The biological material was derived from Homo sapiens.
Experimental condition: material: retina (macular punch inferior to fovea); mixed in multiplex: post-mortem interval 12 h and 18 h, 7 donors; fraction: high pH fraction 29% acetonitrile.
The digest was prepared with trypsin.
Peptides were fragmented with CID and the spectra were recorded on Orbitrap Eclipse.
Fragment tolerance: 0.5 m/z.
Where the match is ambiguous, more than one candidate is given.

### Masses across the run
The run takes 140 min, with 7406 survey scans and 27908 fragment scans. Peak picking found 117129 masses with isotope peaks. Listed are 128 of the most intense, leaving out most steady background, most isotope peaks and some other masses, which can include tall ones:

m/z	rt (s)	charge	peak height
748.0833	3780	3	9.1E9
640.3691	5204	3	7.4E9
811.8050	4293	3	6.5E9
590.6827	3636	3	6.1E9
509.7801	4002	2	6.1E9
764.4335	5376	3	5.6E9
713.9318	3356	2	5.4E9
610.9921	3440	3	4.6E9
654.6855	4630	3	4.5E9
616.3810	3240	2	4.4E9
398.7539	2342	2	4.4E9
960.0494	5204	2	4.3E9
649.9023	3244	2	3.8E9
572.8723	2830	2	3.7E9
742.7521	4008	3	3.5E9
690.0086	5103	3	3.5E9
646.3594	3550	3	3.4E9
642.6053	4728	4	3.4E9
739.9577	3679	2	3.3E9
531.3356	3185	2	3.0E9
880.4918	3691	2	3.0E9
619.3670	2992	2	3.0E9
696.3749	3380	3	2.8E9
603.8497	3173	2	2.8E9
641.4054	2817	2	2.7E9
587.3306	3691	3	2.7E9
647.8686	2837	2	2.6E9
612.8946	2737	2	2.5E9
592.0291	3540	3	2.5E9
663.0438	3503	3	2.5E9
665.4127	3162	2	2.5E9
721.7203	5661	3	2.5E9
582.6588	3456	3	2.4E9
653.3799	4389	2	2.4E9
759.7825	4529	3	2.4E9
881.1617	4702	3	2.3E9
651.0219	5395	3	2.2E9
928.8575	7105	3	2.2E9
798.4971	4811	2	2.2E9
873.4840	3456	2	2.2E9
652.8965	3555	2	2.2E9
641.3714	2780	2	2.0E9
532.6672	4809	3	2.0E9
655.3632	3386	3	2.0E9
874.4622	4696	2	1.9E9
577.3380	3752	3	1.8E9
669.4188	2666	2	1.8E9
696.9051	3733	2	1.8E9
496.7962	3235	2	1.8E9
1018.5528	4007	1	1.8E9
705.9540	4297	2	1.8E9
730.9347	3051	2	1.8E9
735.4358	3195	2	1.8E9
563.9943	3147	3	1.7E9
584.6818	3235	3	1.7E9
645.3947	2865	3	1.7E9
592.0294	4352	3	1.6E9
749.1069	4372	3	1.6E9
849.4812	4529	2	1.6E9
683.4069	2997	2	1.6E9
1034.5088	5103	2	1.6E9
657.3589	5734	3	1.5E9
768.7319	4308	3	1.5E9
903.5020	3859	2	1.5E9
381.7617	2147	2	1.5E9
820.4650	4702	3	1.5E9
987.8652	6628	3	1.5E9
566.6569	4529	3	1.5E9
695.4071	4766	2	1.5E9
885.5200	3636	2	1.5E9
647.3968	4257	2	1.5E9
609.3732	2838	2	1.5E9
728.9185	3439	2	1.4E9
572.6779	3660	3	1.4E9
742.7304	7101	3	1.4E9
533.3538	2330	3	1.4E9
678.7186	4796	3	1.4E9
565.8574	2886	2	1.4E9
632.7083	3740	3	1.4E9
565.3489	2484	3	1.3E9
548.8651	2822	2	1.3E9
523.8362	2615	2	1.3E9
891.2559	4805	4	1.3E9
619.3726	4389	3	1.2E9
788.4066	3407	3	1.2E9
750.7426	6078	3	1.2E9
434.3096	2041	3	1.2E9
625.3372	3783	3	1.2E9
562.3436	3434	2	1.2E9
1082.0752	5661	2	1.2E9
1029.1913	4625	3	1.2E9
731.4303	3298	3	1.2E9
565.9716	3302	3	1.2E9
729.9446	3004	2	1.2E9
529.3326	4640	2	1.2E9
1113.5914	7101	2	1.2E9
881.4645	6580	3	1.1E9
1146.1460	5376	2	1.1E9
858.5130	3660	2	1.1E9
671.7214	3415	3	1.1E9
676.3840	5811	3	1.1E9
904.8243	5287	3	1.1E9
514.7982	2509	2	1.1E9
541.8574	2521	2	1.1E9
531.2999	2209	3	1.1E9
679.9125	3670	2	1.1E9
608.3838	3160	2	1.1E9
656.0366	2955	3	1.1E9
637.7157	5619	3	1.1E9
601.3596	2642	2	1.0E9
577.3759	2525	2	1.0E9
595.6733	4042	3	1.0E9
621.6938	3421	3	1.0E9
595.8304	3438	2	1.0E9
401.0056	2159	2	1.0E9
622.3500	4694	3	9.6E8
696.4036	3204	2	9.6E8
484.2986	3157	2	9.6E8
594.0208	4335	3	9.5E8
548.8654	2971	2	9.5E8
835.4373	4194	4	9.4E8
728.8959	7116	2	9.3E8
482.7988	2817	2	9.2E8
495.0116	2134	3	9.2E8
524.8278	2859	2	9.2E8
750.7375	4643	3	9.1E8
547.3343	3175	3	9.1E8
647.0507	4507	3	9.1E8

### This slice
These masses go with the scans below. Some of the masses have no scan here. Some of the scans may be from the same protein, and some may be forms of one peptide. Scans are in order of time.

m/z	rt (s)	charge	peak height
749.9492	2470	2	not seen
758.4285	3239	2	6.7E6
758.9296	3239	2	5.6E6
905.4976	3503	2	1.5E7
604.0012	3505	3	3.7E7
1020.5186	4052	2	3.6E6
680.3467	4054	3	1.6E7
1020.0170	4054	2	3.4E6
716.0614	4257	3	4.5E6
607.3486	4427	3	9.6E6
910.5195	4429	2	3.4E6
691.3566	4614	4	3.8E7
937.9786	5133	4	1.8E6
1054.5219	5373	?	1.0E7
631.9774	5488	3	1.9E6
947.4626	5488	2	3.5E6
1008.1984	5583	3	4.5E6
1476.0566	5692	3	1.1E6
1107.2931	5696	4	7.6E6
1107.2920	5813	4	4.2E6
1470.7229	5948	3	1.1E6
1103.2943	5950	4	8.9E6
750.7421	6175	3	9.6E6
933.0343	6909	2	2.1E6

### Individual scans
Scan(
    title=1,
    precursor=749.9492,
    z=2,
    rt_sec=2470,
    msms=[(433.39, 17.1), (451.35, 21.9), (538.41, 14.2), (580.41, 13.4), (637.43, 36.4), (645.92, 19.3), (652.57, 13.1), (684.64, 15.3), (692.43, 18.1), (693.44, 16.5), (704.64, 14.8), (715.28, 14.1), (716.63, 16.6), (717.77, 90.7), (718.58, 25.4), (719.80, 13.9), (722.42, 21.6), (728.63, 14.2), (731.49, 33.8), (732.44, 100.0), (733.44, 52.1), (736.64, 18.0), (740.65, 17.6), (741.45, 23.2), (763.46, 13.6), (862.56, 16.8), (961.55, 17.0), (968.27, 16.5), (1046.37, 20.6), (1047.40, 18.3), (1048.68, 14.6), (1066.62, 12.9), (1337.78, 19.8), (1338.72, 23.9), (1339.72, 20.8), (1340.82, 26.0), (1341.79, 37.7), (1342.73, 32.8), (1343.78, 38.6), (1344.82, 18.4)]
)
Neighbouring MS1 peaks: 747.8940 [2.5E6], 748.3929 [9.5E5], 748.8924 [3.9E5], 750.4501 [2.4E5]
ID: [+304.2071]-QQMAVVSK[+304.2071] - very high
Ion assignments:
- y3, 637.43
- y1, 451.35
- b3, 692.43
- y4, 736.64
- b1 or y1-H2O, 433.39
- b6, 961.55
- b5, 862.56
- b7 or y7-H2O, 1048.68
- y2, 538.41
- b4, 763.46
- y7, 1066.62

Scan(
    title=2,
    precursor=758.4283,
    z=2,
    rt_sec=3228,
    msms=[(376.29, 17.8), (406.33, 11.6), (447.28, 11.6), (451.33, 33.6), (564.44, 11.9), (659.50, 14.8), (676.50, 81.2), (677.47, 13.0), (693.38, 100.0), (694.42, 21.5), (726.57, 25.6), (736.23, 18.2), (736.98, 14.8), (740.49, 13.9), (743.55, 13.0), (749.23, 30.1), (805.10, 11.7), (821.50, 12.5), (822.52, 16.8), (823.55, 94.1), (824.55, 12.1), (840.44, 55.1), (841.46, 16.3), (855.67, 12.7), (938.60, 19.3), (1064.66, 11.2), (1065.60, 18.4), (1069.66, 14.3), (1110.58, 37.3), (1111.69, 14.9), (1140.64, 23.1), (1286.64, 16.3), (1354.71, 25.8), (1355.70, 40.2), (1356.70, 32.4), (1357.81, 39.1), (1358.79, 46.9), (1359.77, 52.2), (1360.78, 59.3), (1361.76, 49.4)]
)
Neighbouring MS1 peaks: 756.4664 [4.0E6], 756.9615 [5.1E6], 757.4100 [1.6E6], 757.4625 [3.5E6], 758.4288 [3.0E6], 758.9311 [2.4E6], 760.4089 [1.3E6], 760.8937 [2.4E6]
ID: [+304.2071]-AAMDFPGAK[+304.2071] - very high
Ion assignments:
- b4, 693.38
- y5, 823.55
- y4, 676.50
- b5, 840.44
- y1, 451.33
- precursor-H2O²⁺, 749.23
- y8, 1140.64
- b4 isotope, 694.42
- y6, 938.60
- b8, 1065.60
- b1, 376.29
- b5-H2O, 822.52
- b5 isotope, 841.46
- y4-NH3, 659.50
- y7, 1069.66
- y4 isotope, 677.47
- y5 isotope, 824.55
- b2, 447.28

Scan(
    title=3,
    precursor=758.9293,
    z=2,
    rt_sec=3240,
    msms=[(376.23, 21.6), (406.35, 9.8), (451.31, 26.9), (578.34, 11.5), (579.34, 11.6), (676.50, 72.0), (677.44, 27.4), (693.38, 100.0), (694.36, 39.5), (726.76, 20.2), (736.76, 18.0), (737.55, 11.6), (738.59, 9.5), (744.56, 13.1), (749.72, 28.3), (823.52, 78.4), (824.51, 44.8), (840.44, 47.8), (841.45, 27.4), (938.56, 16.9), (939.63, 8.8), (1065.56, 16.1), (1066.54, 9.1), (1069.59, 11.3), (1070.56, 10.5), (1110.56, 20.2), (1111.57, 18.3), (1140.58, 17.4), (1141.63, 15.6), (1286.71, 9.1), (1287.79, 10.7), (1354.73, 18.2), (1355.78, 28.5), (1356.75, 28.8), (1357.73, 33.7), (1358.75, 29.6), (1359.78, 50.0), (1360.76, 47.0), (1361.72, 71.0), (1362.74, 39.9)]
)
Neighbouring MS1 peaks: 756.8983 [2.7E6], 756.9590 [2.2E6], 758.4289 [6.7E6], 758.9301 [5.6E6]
ID: [+304.2071]-AAMDFPGAK[+304.2071] with an M+1 precursor - very high
Ion assignments:
- b4, 693.38
- y5, 823.52
- y4, 676.50
- b5, 840.44
- y5 isotope, 824.51
- b4 isotope, 694.36
- precursor-H2O²⁺, 749.72
- y4 isotope, 677.44
- b5 isotope, 841.45
- y1, 451.31
- b1, 376.23
- y8, 1140.58
- y6, 938.56
- b8, 1065.56
- y8 isotope, 1141.63
- y3, 579.34
- b3, 578.34
- y7, 1069.59
- b8 isotope, 1066.54
- y6 isotope, 939.63

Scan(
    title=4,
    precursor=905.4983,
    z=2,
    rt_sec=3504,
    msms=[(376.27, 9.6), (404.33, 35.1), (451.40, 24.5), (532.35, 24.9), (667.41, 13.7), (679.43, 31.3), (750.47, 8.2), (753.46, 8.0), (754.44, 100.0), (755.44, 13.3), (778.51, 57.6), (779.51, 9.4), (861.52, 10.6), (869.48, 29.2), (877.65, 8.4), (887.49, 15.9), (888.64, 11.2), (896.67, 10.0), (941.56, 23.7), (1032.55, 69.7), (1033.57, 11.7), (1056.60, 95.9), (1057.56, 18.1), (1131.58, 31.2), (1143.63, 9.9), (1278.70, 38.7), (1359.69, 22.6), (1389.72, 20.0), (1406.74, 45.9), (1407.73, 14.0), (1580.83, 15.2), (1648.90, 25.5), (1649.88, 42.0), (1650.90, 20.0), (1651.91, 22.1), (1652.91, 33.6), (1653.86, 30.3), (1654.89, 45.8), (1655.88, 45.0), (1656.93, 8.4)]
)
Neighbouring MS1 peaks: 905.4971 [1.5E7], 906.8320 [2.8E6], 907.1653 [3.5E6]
ID: [+304.2071]-VQFVYDSSEK[+304.2071] - very high
Ion assignments:
- y4, 754.44
- b6, 1056.60
- y6, 1032.55
- b4, 778.51
- y9, 1406.74
- y8, 1278.70
- b1, 404.33
- b3, 679.43
- y7, 1131.58
- y5, 869.48
- b2, 532.35
- y1, 451.40
- b5, 941.56
- b9, 1359.69
- y9-NH3, 1389.72
- b6 isotope, 1057.56
- y9 isotope, 1407.73
- y3, 667.41
- y4 isotope, 755.44
- y6 isotope, 1033.57
- precursor-H2O²⁺, 896.67
- b7, 1143.63
- a1, 376.27
- b4 isotope, 779.51
- a4, 750.47

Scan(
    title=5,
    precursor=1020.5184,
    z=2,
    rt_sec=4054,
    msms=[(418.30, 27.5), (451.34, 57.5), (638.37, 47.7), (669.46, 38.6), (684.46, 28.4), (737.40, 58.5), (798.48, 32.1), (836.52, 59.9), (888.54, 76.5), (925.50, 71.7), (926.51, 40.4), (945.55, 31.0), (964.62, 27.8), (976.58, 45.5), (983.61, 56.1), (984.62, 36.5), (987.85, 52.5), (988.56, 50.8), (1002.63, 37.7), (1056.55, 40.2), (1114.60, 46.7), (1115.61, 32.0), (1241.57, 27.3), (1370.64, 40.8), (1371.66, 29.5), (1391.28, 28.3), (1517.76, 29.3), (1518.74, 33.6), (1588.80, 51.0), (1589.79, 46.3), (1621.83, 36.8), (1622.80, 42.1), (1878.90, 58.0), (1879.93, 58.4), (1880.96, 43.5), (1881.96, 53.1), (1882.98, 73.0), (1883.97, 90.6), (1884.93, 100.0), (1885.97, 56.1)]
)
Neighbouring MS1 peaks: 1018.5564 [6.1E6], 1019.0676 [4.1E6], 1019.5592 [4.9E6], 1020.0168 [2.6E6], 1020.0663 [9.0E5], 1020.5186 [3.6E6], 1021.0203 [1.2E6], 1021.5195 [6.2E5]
ID: [+304.2071]-LC[+57.0215]SMEMGQEFAK[+304.2071] with an M+1 precursor - very high
Ion assignments:
- b5, 925.50
- y1, 451.34
- y6, 983.61
- b11, 1588.80
- y7, 1114.60
- b11 isotope, 1589.79
- y11 isotope, 1622.80
- b9, 1370.64
- b6, 1056.55
- y3, 669.46
- y11, 1621.83
- y6 isotope, 984.62
- b10 isotope, 1518.74
- y4, 798.48
- y7 isotope, 1115.61
- b9 isotope, 1371.66
- b10, 1517.76
- b1, 418.30
- b8, 1241.57

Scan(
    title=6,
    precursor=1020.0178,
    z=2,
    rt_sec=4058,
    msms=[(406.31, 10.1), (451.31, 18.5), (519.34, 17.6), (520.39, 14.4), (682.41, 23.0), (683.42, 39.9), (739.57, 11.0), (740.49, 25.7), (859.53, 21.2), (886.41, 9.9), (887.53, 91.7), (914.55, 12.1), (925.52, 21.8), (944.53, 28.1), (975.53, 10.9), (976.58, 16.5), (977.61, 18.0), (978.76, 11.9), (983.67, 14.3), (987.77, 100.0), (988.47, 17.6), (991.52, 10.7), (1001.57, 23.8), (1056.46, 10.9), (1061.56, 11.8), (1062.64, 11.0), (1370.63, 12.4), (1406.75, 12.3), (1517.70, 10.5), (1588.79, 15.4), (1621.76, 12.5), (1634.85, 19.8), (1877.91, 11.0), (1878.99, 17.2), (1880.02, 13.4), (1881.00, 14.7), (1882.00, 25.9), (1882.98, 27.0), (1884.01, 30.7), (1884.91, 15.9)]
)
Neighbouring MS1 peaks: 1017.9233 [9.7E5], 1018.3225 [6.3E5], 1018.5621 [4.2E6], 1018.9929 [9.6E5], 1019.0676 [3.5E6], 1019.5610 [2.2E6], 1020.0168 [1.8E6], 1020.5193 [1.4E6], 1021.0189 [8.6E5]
ID: [+304.2071]-LC[+57.0215]SMEMGQEFAK[+304.2071] - high
Ion assignments:
- b5, 925.52
- y1, 451.31
- b11, 1588.79
- y6, 983.67
- y11, 1621.76
- b9, 1370.63
- b6, 1056.46
- b10, 1517.70

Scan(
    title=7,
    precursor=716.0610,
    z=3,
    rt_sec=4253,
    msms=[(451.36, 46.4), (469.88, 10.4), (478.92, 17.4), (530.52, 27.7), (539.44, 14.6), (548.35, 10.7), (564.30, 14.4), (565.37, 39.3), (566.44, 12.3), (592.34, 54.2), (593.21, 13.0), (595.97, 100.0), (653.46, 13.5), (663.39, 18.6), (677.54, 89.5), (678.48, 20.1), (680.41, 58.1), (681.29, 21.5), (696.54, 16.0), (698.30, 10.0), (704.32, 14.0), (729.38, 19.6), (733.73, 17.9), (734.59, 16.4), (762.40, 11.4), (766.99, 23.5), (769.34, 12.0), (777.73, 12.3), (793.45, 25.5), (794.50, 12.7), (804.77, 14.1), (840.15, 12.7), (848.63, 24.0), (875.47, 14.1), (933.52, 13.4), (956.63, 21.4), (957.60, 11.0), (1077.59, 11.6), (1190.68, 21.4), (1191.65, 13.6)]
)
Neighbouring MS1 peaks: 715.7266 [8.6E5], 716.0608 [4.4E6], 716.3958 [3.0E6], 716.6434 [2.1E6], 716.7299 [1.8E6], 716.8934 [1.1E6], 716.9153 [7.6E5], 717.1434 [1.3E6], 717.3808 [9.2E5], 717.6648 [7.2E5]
ID: [+304.2071]-GTEPPFSGIYLN[+0.9840]NK[+304.2071] - moderate or [+304.2071]-GTEPPFSGIYLNN[+0.9840]K[+304.2071] - very low
The fragments leave the site open.
Ion assignments (first sequence):
- b9²⁺, 595.97
- b10²⁺, 677.54
- y3, 680.41
- b3, 592.34
- y1, 451.36
- y2, 565.37
- b8-H2O²⁺, 530.52
- y4, 793.45
- b13²⁺, 848.63
- y3 isotope, 681.29
- b9, 1190.68
- y5, 956.63
- y10²⁺, 729.38
- y3-NH3, 663.39
- y5²⁺, 478.92
- b8²⁺, 539.44
- a3 or y7²⁺, 564.30
- b9 isotope, 1191.65
- b6, 933.52
- b3 isotope, 593.21
- y4 isotope, 794.50
- y2 isotope, 566.44
- b8, 1077.59
- y5 isotope, 957.60
- y2-NH3, 548.35

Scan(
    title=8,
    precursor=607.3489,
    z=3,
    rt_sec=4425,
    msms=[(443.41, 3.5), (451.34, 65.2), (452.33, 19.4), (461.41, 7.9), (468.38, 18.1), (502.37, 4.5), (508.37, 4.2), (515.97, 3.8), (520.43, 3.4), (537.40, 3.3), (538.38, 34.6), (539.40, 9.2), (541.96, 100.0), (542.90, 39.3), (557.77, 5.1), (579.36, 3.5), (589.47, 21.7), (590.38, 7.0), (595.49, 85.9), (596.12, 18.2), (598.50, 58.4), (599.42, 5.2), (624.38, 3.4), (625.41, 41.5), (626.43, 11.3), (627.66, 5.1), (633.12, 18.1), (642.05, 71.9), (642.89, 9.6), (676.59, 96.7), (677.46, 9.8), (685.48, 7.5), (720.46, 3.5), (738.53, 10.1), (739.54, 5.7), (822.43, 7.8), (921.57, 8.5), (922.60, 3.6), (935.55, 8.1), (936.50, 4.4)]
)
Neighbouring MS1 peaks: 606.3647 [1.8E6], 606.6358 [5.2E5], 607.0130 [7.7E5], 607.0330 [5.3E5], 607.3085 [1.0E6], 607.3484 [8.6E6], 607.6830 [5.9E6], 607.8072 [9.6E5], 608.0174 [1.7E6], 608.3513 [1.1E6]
ID: [+304.2071]-DSSVELFLSSK[+304.2071] - very high
Ion assignments:
- b7²⁺, 541.96
- b10-H2O²⁺, 676.59
- b9²⁺, 642.05
- y1, 451.34
- b8²⁺, 598.50
- y3, 625.41
- y2, 538.38
- b8-H2O²⁺, 589.47
- y1 isotope, 452.33
- b9-H2O²⁺, 633.12
- b6²⁺, 468.38
- y3 isotope, 626.43
- y4, 738.53
- y2 isotope, 539.40
- b6, 935.55
- b5, 822.43
- b10²⁺, 685.48
- y4 isotope, 739.54
- b6 isotope, 936.50
- y5²⁺, 443.41
- y4-H2O, 720.46
- y2-H2O, 520.43

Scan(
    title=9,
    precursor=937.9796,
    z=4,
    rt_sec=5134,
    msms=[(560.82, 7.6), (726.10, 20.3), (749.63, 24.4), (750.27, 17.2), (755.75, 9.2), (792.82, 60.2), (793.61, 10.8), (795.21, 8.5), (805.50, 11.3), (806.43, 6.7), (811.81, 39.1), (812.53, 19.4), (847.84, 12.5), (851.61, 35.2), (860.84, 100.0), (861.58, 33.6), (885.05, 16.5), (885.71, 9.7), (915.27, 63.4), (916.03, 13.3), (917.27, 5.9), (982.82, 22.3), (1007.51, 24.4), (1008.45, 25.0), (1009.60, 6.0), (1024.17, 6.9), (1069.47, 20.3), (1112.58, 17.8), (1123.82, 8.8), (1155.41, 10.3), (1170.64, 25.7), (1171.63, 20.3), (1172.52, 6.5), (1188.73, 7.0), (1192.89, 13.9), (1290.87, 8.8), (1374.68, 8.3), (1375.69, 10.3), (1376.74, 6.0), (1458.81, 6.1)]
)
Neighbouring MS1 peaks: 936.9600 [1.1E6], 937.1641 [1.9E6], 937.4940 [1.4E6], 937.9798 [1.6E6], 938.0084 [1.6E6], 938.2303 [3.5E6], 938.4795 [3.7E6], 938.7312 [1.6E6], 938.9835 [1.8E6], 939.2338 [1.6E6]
ID: [+304.2071]-GNK[+304.2071]PDFHLAMPTEQAEGFYN[+0.9840]SFLEQLR - low or [+304.2071]-GNK[+304.2071]PDFHLAMPTEQAEGFYNSFLEQ[+0.9840]LR - very low
The fragments leave the site open.
Ion assignments (first sequence):
- b10²⁺ or b18³⁺, 860.84
- b19³⁺, 915.27
- b16³⁺, 792.82
- b17³⁺, 811.81
- y14²⁺ or b10-H2O²⁺, 851.61
- y9, 1170.64
- y8, 1007.51
- b15³⁺, 749.63
- b14³⁺, 726.10
- y9 isotope, 1171.63
- y6, 805.50
- b15²⁺, 1123.82
- b9²⁺, 795.21
- y11, 1374.68
- b5²⁺, 560.82
- b13²⁺, 1024.17
- y6 isotope, 806.43

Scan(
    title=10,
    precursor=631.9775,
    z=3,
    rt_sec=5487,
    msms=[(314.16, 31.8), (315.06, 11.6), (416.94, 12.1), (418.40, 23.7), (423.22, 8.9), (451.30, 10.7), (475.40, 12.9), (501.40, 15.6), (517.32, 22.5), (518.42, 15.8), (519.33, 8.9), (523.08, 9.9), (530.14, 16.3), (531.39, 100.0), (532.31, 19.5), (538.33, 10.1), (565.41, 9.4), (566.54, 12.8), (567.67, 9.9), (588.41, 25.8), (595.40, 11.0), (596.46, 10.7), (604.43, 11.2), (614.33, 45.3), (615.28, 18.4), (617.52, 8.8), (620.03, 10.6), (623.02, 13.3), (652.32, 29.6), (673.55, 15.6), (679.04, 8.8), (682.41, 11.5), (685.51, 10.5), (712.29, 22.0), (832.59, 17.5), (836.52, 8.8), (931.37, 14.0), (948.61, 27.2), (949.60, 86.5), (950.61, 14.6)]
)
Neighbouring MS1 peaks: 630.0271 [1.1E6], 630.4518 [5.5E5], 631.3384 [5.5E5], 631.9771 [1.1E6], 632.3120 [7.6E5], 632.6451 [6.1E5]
ID: [+304.2071]-IIPGFMC[+47.9847]QGGDFTR - high
Ion assignments:
- b2, 531.39
- y6, 652.32
- b1, 418.40
- b2 isotope, 532.31
- b5, 832.59
- y8, 931.37
- y12²⁺, 682.41
- y5, 595.40
- b4, 685.51
- y4, 538.33
- y3, 423.22
- b10²⁺, 679.04

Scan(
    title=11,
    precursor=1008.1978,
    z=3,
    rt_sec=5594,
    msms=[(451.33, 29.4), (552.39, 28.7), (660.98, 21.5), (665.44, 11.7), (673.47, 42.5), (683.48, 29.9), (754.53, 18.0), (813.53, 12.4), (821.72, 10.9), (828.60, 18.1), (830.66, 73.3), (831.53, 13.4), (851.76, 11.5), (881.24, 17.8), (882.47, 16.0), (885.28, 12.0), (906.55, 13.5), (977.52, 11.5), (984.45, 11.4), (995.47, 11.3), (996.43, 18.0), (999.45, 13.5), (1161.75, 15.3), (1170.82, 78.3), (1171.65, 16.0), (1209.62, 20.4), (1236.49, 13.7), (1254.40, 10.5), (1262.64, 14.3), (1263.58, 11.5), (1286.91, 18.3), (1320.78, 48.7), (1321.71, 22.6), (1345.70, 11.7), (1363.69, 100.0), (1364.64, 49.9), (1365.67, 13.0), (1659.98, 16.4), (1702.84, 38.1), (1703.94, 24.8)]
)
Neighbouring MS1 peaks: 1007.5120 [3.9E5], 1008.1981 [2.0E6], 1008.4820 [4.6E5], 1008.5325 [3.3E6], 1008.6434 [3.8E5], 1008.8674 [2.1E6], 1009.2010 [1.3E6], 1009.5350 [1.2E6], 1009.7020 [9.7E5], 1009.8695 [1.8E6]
ID: [+304.2071]-VYMDYNATTPLEPEVIQAMTK[+304.2071] - very high
Ion assignments:
- b9, 1363.69
- b18²⁺, 1170.82
- y12²⁺, 830.66
- b9 isotope, 1364.64
- y9, 1320.78
- b12, 1702.84
- y3, 683.48
- y1, 451.33
- y2, 552.39
- b12 isotope, 1703.94
- y9 isotope, 1321.71
- y9²⁺, 660.98
- b20²⁺, 1286.91
- y4, 754.53
- y13²⁺, 881.24
- y12, 1659.98
- b18-H2O²⁺ or b7, 1161.75
- b8, 1262.64
- b19²⁺, 1236.49
- b4, 813.53
- b9-H2O, 1345.70
- y3-H2O, 665.44
- b8 isotope, 1263.58
- b12²⁺, 851.76
- y6-H2O, 977.52
- y12-H2O²⁺, 821.72

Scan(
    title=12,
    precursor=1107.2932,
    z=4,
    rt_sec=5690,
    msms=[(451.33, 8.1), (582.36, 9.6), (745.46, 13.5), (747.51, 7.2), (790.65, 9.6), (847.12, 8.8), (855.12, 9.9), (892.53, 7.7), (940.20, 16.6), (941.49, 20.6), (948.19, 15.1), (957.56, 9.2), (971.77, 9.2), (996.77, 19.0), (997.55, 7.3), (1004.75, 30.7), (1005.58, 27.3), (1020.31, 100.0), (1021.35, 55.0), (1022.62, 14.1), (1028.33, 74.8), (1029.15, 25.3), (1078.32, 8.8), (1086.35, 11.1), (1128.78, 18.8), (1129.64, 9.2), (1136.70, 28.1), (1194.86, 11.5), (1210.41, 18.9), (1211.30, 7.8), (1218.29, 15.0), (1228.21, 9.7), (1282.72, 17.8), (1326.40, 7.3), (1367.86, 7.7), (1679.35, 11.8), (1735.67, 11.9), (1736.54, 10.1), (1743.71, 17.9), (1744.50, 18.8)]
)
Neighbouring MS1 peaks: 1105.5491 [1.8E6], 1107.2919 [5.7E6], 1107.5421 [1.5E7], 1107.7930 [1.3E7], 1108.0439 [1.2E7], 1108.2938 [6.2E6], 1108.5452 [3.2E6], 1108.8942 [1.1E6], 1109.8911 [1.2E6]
ID: [+304.2071]-VLM[+15.9949]VEEPSM[+15.9949]NLEWLYGC[+57.0215]PPPYHTFEEPVYMK[+304.2071] - high
Ion assignments:
- y14²⁺, 1020.31
- b14²⁺, 1004.75
- y5, 941.49
- y17²⁺, 1210.41
- y16²⁺, 1128.78
- b26²⁺, 1743.71
- b19-H2O²⁺, 1282.72
- y3, 745.46
- b17²⁺, 1194.86
- b15²⁺, 1086.35
- b12²⁺, 855.12
- b11²⁺, 790.65
- y2, 582.36
- y13²⁺, 971.77
- y1, 451.33
- b5, 892.53

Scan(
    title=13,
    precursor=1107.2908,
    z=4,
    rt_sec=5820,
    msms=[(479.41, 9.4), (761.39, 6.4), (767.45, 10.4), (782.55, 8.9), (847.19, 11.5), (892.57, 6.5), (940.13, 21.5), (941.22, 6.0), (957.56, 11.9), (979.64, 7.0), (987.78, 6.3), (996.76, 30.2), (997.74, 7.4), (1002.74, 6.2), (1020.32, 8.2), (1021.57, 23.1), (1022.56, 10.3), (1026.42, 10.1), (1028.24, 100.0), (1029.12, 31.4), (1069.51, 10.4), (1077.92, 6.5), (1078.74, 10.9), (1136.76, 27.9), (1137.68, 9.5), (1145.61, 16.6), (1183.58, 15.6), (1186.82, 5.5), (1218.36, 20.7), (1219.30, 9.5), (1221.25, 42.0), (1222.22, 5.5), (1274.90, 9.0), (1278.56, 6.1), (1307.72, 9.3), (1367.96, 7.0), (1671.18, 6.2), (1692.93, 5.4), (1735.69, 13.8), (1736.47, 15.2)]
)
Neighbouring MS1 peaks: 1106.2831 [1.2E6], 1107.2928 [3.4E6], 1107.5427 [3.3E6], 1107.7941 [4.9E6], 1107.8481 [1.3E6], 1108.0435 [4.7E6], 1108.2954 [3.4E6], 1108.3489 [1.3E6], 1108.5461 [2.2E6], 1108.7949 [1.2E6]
ID: [+304.2071]-VLM[+15.9949]VEEPSMNLEWLYGC[+57.0215]PPPYHTFEEPVYM[+15.9949]K[+304.2071] - high
Ion assignments:
- y14²⁺, 1028.24
- b14²⁺, 996.76
- y16²⁺, 1136.76
- b6, 1021.57
- b13²⁺, 940.13
- y17²⁺, 1218.36
- b26²⁺, 1735.69
- y5, 957.56
- b12²⁺, 847.19
- y6-NH3 or b15-H2O²⁺, 1069.51
- b6 isotope, 1022.56
- y5²⁺, 479.41
- y18²⁺ or b19-H2O²⁺, 1274.90
- b11²⁺, 782.55
- y13²⁺, 979.64
- y19²⁺, 1367.96
- b5, 892.57
- b15²⁺, 1077.92
- y3, 761.39
- b25²⁺, 1671.18
- b17²⁺, 1186.82
- b12, 1692.93

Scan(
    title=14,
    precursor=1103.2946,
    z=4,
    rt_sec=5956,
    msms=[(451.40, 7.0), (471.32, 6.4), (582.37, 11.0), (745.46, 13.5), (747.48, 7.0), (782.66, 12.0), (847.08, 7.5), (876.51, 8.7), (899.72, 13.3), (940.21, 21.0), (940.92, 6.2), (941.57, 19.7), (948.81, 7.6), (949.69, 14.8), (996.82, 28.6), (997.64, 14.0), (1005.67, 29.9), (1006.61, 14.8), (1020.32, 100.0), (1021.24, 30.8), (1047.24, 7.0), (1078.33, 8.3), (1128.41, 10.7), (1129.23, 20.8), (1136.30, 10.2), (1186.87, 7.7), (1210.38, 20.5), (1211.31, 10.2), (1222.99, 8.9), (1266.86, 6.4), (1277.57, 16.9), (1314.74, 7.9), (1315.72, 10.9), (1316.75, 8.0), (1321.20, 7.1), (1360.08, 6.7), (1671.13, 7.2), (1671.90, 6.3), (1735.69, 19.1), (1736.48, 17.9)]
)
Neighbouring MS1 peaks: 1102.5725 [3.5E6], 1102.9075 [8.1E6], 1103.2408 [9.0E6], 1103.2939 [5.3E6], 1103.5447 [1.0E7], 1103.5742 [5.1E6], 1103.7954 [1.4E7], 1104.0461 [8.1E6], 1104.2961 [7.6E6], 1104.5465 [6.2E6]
Relative to scan 13, this peptide measures about 15.98 Da lighter. The peaks in common include that scan's b11²⁺, b12²⁺, b13²⁺, b14²⁺, b15²⁺, b17²⁺, b25²⁺ and b26²⁺. Shifted by that mass, divided by the ion's charge: scan 13's b5 to 876.51, b6 to 1005.67, y3 to 745.46, y5 to 941.57, y5²⁺ to 471.32.
ID: [+304.2071]-VLMVEEPSM[+15.9949]NLEWLYGC[+57.0215]PPPYHTFEEPVYMK[+304.2071] - high
Ion assignments:
- y14²⁺, 1020.32
- b6, 1005.67
- b14²⁺, 996.82
- b13²⁺, 940.21
- y17²⁺, 1210.38
- y5, 941.57
- b26²⁺, 1735.69
- b6 isotope, 1006.61
- y3, 745.46
- b11²⁺, 782.66
- y2, 582.37
- y16²⁺, 1128.41
- y25³⁺, 1136.30
- b5, 876.51
- b15²⁺, 1078.33
- b17²⁺, 1186.87
- b12²⁺, 847.08
- b25²⁺, 1671.13
- b4, 747.48
- y1, 451.40
- y19²⁺, 1360.08
- y5²⁺, 471.32
- y18²⁺, 1266.86

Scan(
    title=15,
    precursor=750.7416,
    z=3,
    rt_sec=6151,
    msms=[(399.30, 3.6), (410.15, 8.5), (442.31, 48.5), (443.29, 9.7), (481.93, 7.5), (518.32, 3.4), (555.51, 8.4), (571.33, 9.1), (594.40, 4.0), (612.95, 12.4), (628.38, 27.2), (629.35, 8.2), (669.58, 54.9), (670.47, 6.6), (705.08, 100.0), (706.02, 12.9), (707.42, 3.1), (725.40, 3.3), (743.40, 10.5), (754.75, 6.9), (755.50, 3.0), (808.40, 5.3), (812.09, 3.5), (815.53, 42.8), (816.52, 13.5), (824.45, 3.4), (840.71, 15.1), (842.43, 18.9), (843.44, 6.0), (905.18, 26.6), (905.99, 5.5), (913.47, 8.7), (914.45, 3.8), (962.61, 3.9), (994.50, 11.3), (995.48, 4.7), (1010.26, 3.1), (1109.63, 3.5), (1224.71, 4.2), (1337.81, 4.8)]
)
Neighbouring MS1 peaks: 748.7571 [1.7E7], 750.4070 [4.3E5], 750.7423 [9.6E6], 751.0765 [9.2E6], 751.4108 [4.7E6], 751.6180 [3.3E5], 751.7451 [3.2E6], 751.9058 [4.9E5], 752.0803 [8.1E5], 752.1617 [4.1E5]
ID: [+304.2071]-VNPTVFFDIAVDGEPLGR - very high
Ion assignments:
- b10²⁺, 705.08
- b9²⁺, 669.58
- y4, 442.31
- b5, 815.53
- y6, 628.38
- b14²⁺, 905.18
- y8, 842.43
- b13²⁺, 840.71
- b5 isotope, 816.52
- b8²⁺, 612.95
- y7, 743.40
- y4 isotope, 443.29
- y5, 571.33
- y9, 913.47
- b7²⁺, 555.51
- y6 isotope, 629.35
- b11²⁺, 754.75
- y8 isotope, 843.44
- b9, 1337.81
- b8, 1224.71
- b6, 962.61
- y9 isotope, 914.45
- b7, 1109.63
- b12²⁺, 812.09
- b2, 518.32
- y8-H2O, 824.45
- y7-H2O, 725.40
- b16²⁺, 1010.26

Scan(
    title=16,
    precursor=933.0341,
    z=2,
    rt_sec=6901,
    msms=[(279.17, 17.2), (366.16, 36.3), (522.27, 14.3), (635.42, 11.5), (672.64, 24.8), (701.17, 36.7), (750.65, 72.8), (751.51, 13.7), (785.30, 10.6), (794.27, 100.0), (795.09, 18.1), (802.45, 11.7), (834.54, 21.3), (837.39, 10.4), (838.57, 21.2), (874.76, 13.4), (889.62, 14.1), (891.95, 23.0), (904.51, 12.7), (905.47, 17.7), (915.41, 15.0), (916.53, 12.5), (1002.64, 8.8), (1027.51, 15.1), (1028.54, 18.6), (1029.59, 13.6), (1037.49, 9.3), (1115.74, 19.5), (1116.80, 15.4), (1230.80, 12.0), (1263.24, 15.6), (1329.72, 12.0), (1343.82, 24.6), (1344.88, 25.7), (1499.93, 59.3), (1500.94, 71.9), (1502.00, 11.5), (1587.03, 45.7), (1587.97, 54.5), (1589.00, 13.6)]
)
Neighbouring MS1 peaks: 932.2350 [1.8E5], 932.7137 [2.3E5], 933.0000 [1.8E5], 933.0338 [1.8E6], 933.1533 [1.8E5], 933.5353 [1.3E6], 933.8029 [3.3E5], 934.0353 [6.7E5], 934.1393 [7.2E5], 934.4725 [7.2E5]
ID: [+304.2071]-AYRWFSDLAK[+304.2071] - low
Ion assignments:
- y4, 750.65
- b8 isotope, 1344.88
- b8²⁺, 672.64
- b8, 1343.82
- b6, 1115.74
- b5, 1028.54
- b6 isotope, 1116.80
- y2, 522.27
- y4 isotope, 751.51
- b5 isotope, 1029.59
- b7, 1230.80
- y3, 635.42
- y5, 837.39

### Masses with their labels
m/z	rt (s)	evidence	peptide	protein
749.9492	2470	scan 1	[+304.2071]-QQMAVVSK[+304.2071]	AMT
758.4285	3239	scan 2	[+304.2071]-AAMDFPGAK[+304.2071]	AMT
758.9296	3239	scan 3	[+304.2071]-AAMDFPGAK[+304.2071] with an M+1 precursor	AMT
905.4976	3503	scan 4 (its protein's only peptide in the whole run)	[+304.2071]-VQFVYDSSEK[+304.2071]	LAMP5 (rests on one peptide)
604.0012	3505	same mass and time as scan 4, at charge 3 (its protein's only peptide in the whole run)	[+304.2071]-VQFVYDSSEK[+304.2071]	LAMP5 (rests on one peptide)
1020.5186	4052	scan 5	[+304.2071]-LC[+57.0215]SMEMGQEFAK[+304.2071] with an M+1 precursor	a variant or close relative of CADPS
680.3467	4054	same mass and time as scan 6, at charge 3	[+304.2071]-LC[+57.0215]SMEMGQEFAK[+304.2071]	a variant or close relative of CADPS
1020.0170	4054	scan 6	[+304.2071]-LC[+57.0215]SMEMGQEFAK[+304.2071]	a variant or close relative of CADPS
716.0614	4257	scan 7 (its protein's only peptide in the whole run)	[+304.2071]-GTEPPFSGIYLN[+0.9840]NK[+304.2071] (site uncertain)	MSRB2 (rests on one peptide)
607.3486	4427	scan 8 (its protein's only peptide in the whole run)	[+304.2071]-DSSVELFLSSK[+304.2071]	RBM12B (rests on one peptide)
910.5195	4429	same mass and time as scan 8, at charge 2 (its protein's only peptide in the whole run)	[+304.2071]-DSSVELFLSSK[+304.2071]	RBM12B (rests on one peptide)
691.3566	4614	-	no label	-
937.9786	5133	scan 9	[+304.2071]-GNK[+304.2071]PDFHLAMPTEQAEGFYN[+0.9840]SFLEQLR (only a guess)	DTD1, if the peptide is right
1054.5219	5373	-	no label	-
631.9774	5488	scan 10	[+304.2071]-IIPGFMC[+47.9847]QGGDFTR	PPIA (or a close relative)
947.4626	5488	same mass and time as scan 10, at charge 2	[+304.2071]-IIPGFMC[+47.9847]QGGDFTR	PPIA (or a close relative)
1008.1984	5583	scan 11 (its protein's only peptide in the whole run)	[+304.2071]-VYMDYNATTPLEPEVIQAMTK[+304.2071]	SCLY (rests on one peptide)
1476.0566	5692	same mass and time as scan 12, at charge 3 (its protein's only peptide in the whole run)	[+304.2071]-VLM[+15.9949]VEEPSM[+15.9949]NLEWLYGC[+57.0215]PPPYHTFEEPVYMK[+304.2071]	MT-CO1 (rests on one peptide)
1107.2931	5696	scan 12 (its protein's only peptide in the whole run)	[+304.2071]-VLM[+15.9949]VEEPSM[+15.9949]NLEWLYGC[+57.0215]PPPYHTFEEPVYMK[+304.2071]	MT-CO1 (rests on one peptide)
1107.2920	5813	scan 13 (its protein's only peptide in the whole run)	[+304.2071]-VLM[+15.9949]VEEPSMNLEWLYGC[+57.0215]PPPYHTFEEPVYM[+15.9949]K[+304.2071]	MT-CO1 (rests on one peptide)
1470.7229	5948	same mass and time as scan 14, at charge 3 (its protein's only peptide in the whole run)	[+304.2071]-VLMVEEPSM[+15.9949]NLEWLYGC[+57.0215]PPPYHTFEEPVYMK[+304.2071]	MT-CO1 (rests on one peptide)
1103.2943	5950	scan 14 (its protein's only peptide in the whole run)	[+304.2071]-VLMVEEPSM[+15.9949]NLEWLYGC[+57.0215]PPPYHTFEEPVYMK[+304.2071]	MT-CO1 (rests on one peptide)
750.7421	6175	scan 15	[+304.2071]-VNPTVFFDIAVDGEPLGR	PPIA
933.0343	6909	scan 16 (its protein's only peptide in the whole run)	[+304.2071]-AYRWFSDLAK[+304.2071] (only a guess)	ZNF736, if the peptide is right (rests on one peptide)

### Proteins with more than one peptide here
- Scans 1, 2 and 3: 2 peptides of Aminomethyltransferase, mitochondrial (AMT, P48728). These scans cover residues 298-306 and 384-391 of its 403 residues.
- Scans 10 and 15: 2 peptides of Peptidyl-prolyl cis-trans isomerase A (PPIA, P62937). These scans cover residues 2-19 and 56-69 of its 165 residues. 1 of the peptides could also come from a close relative.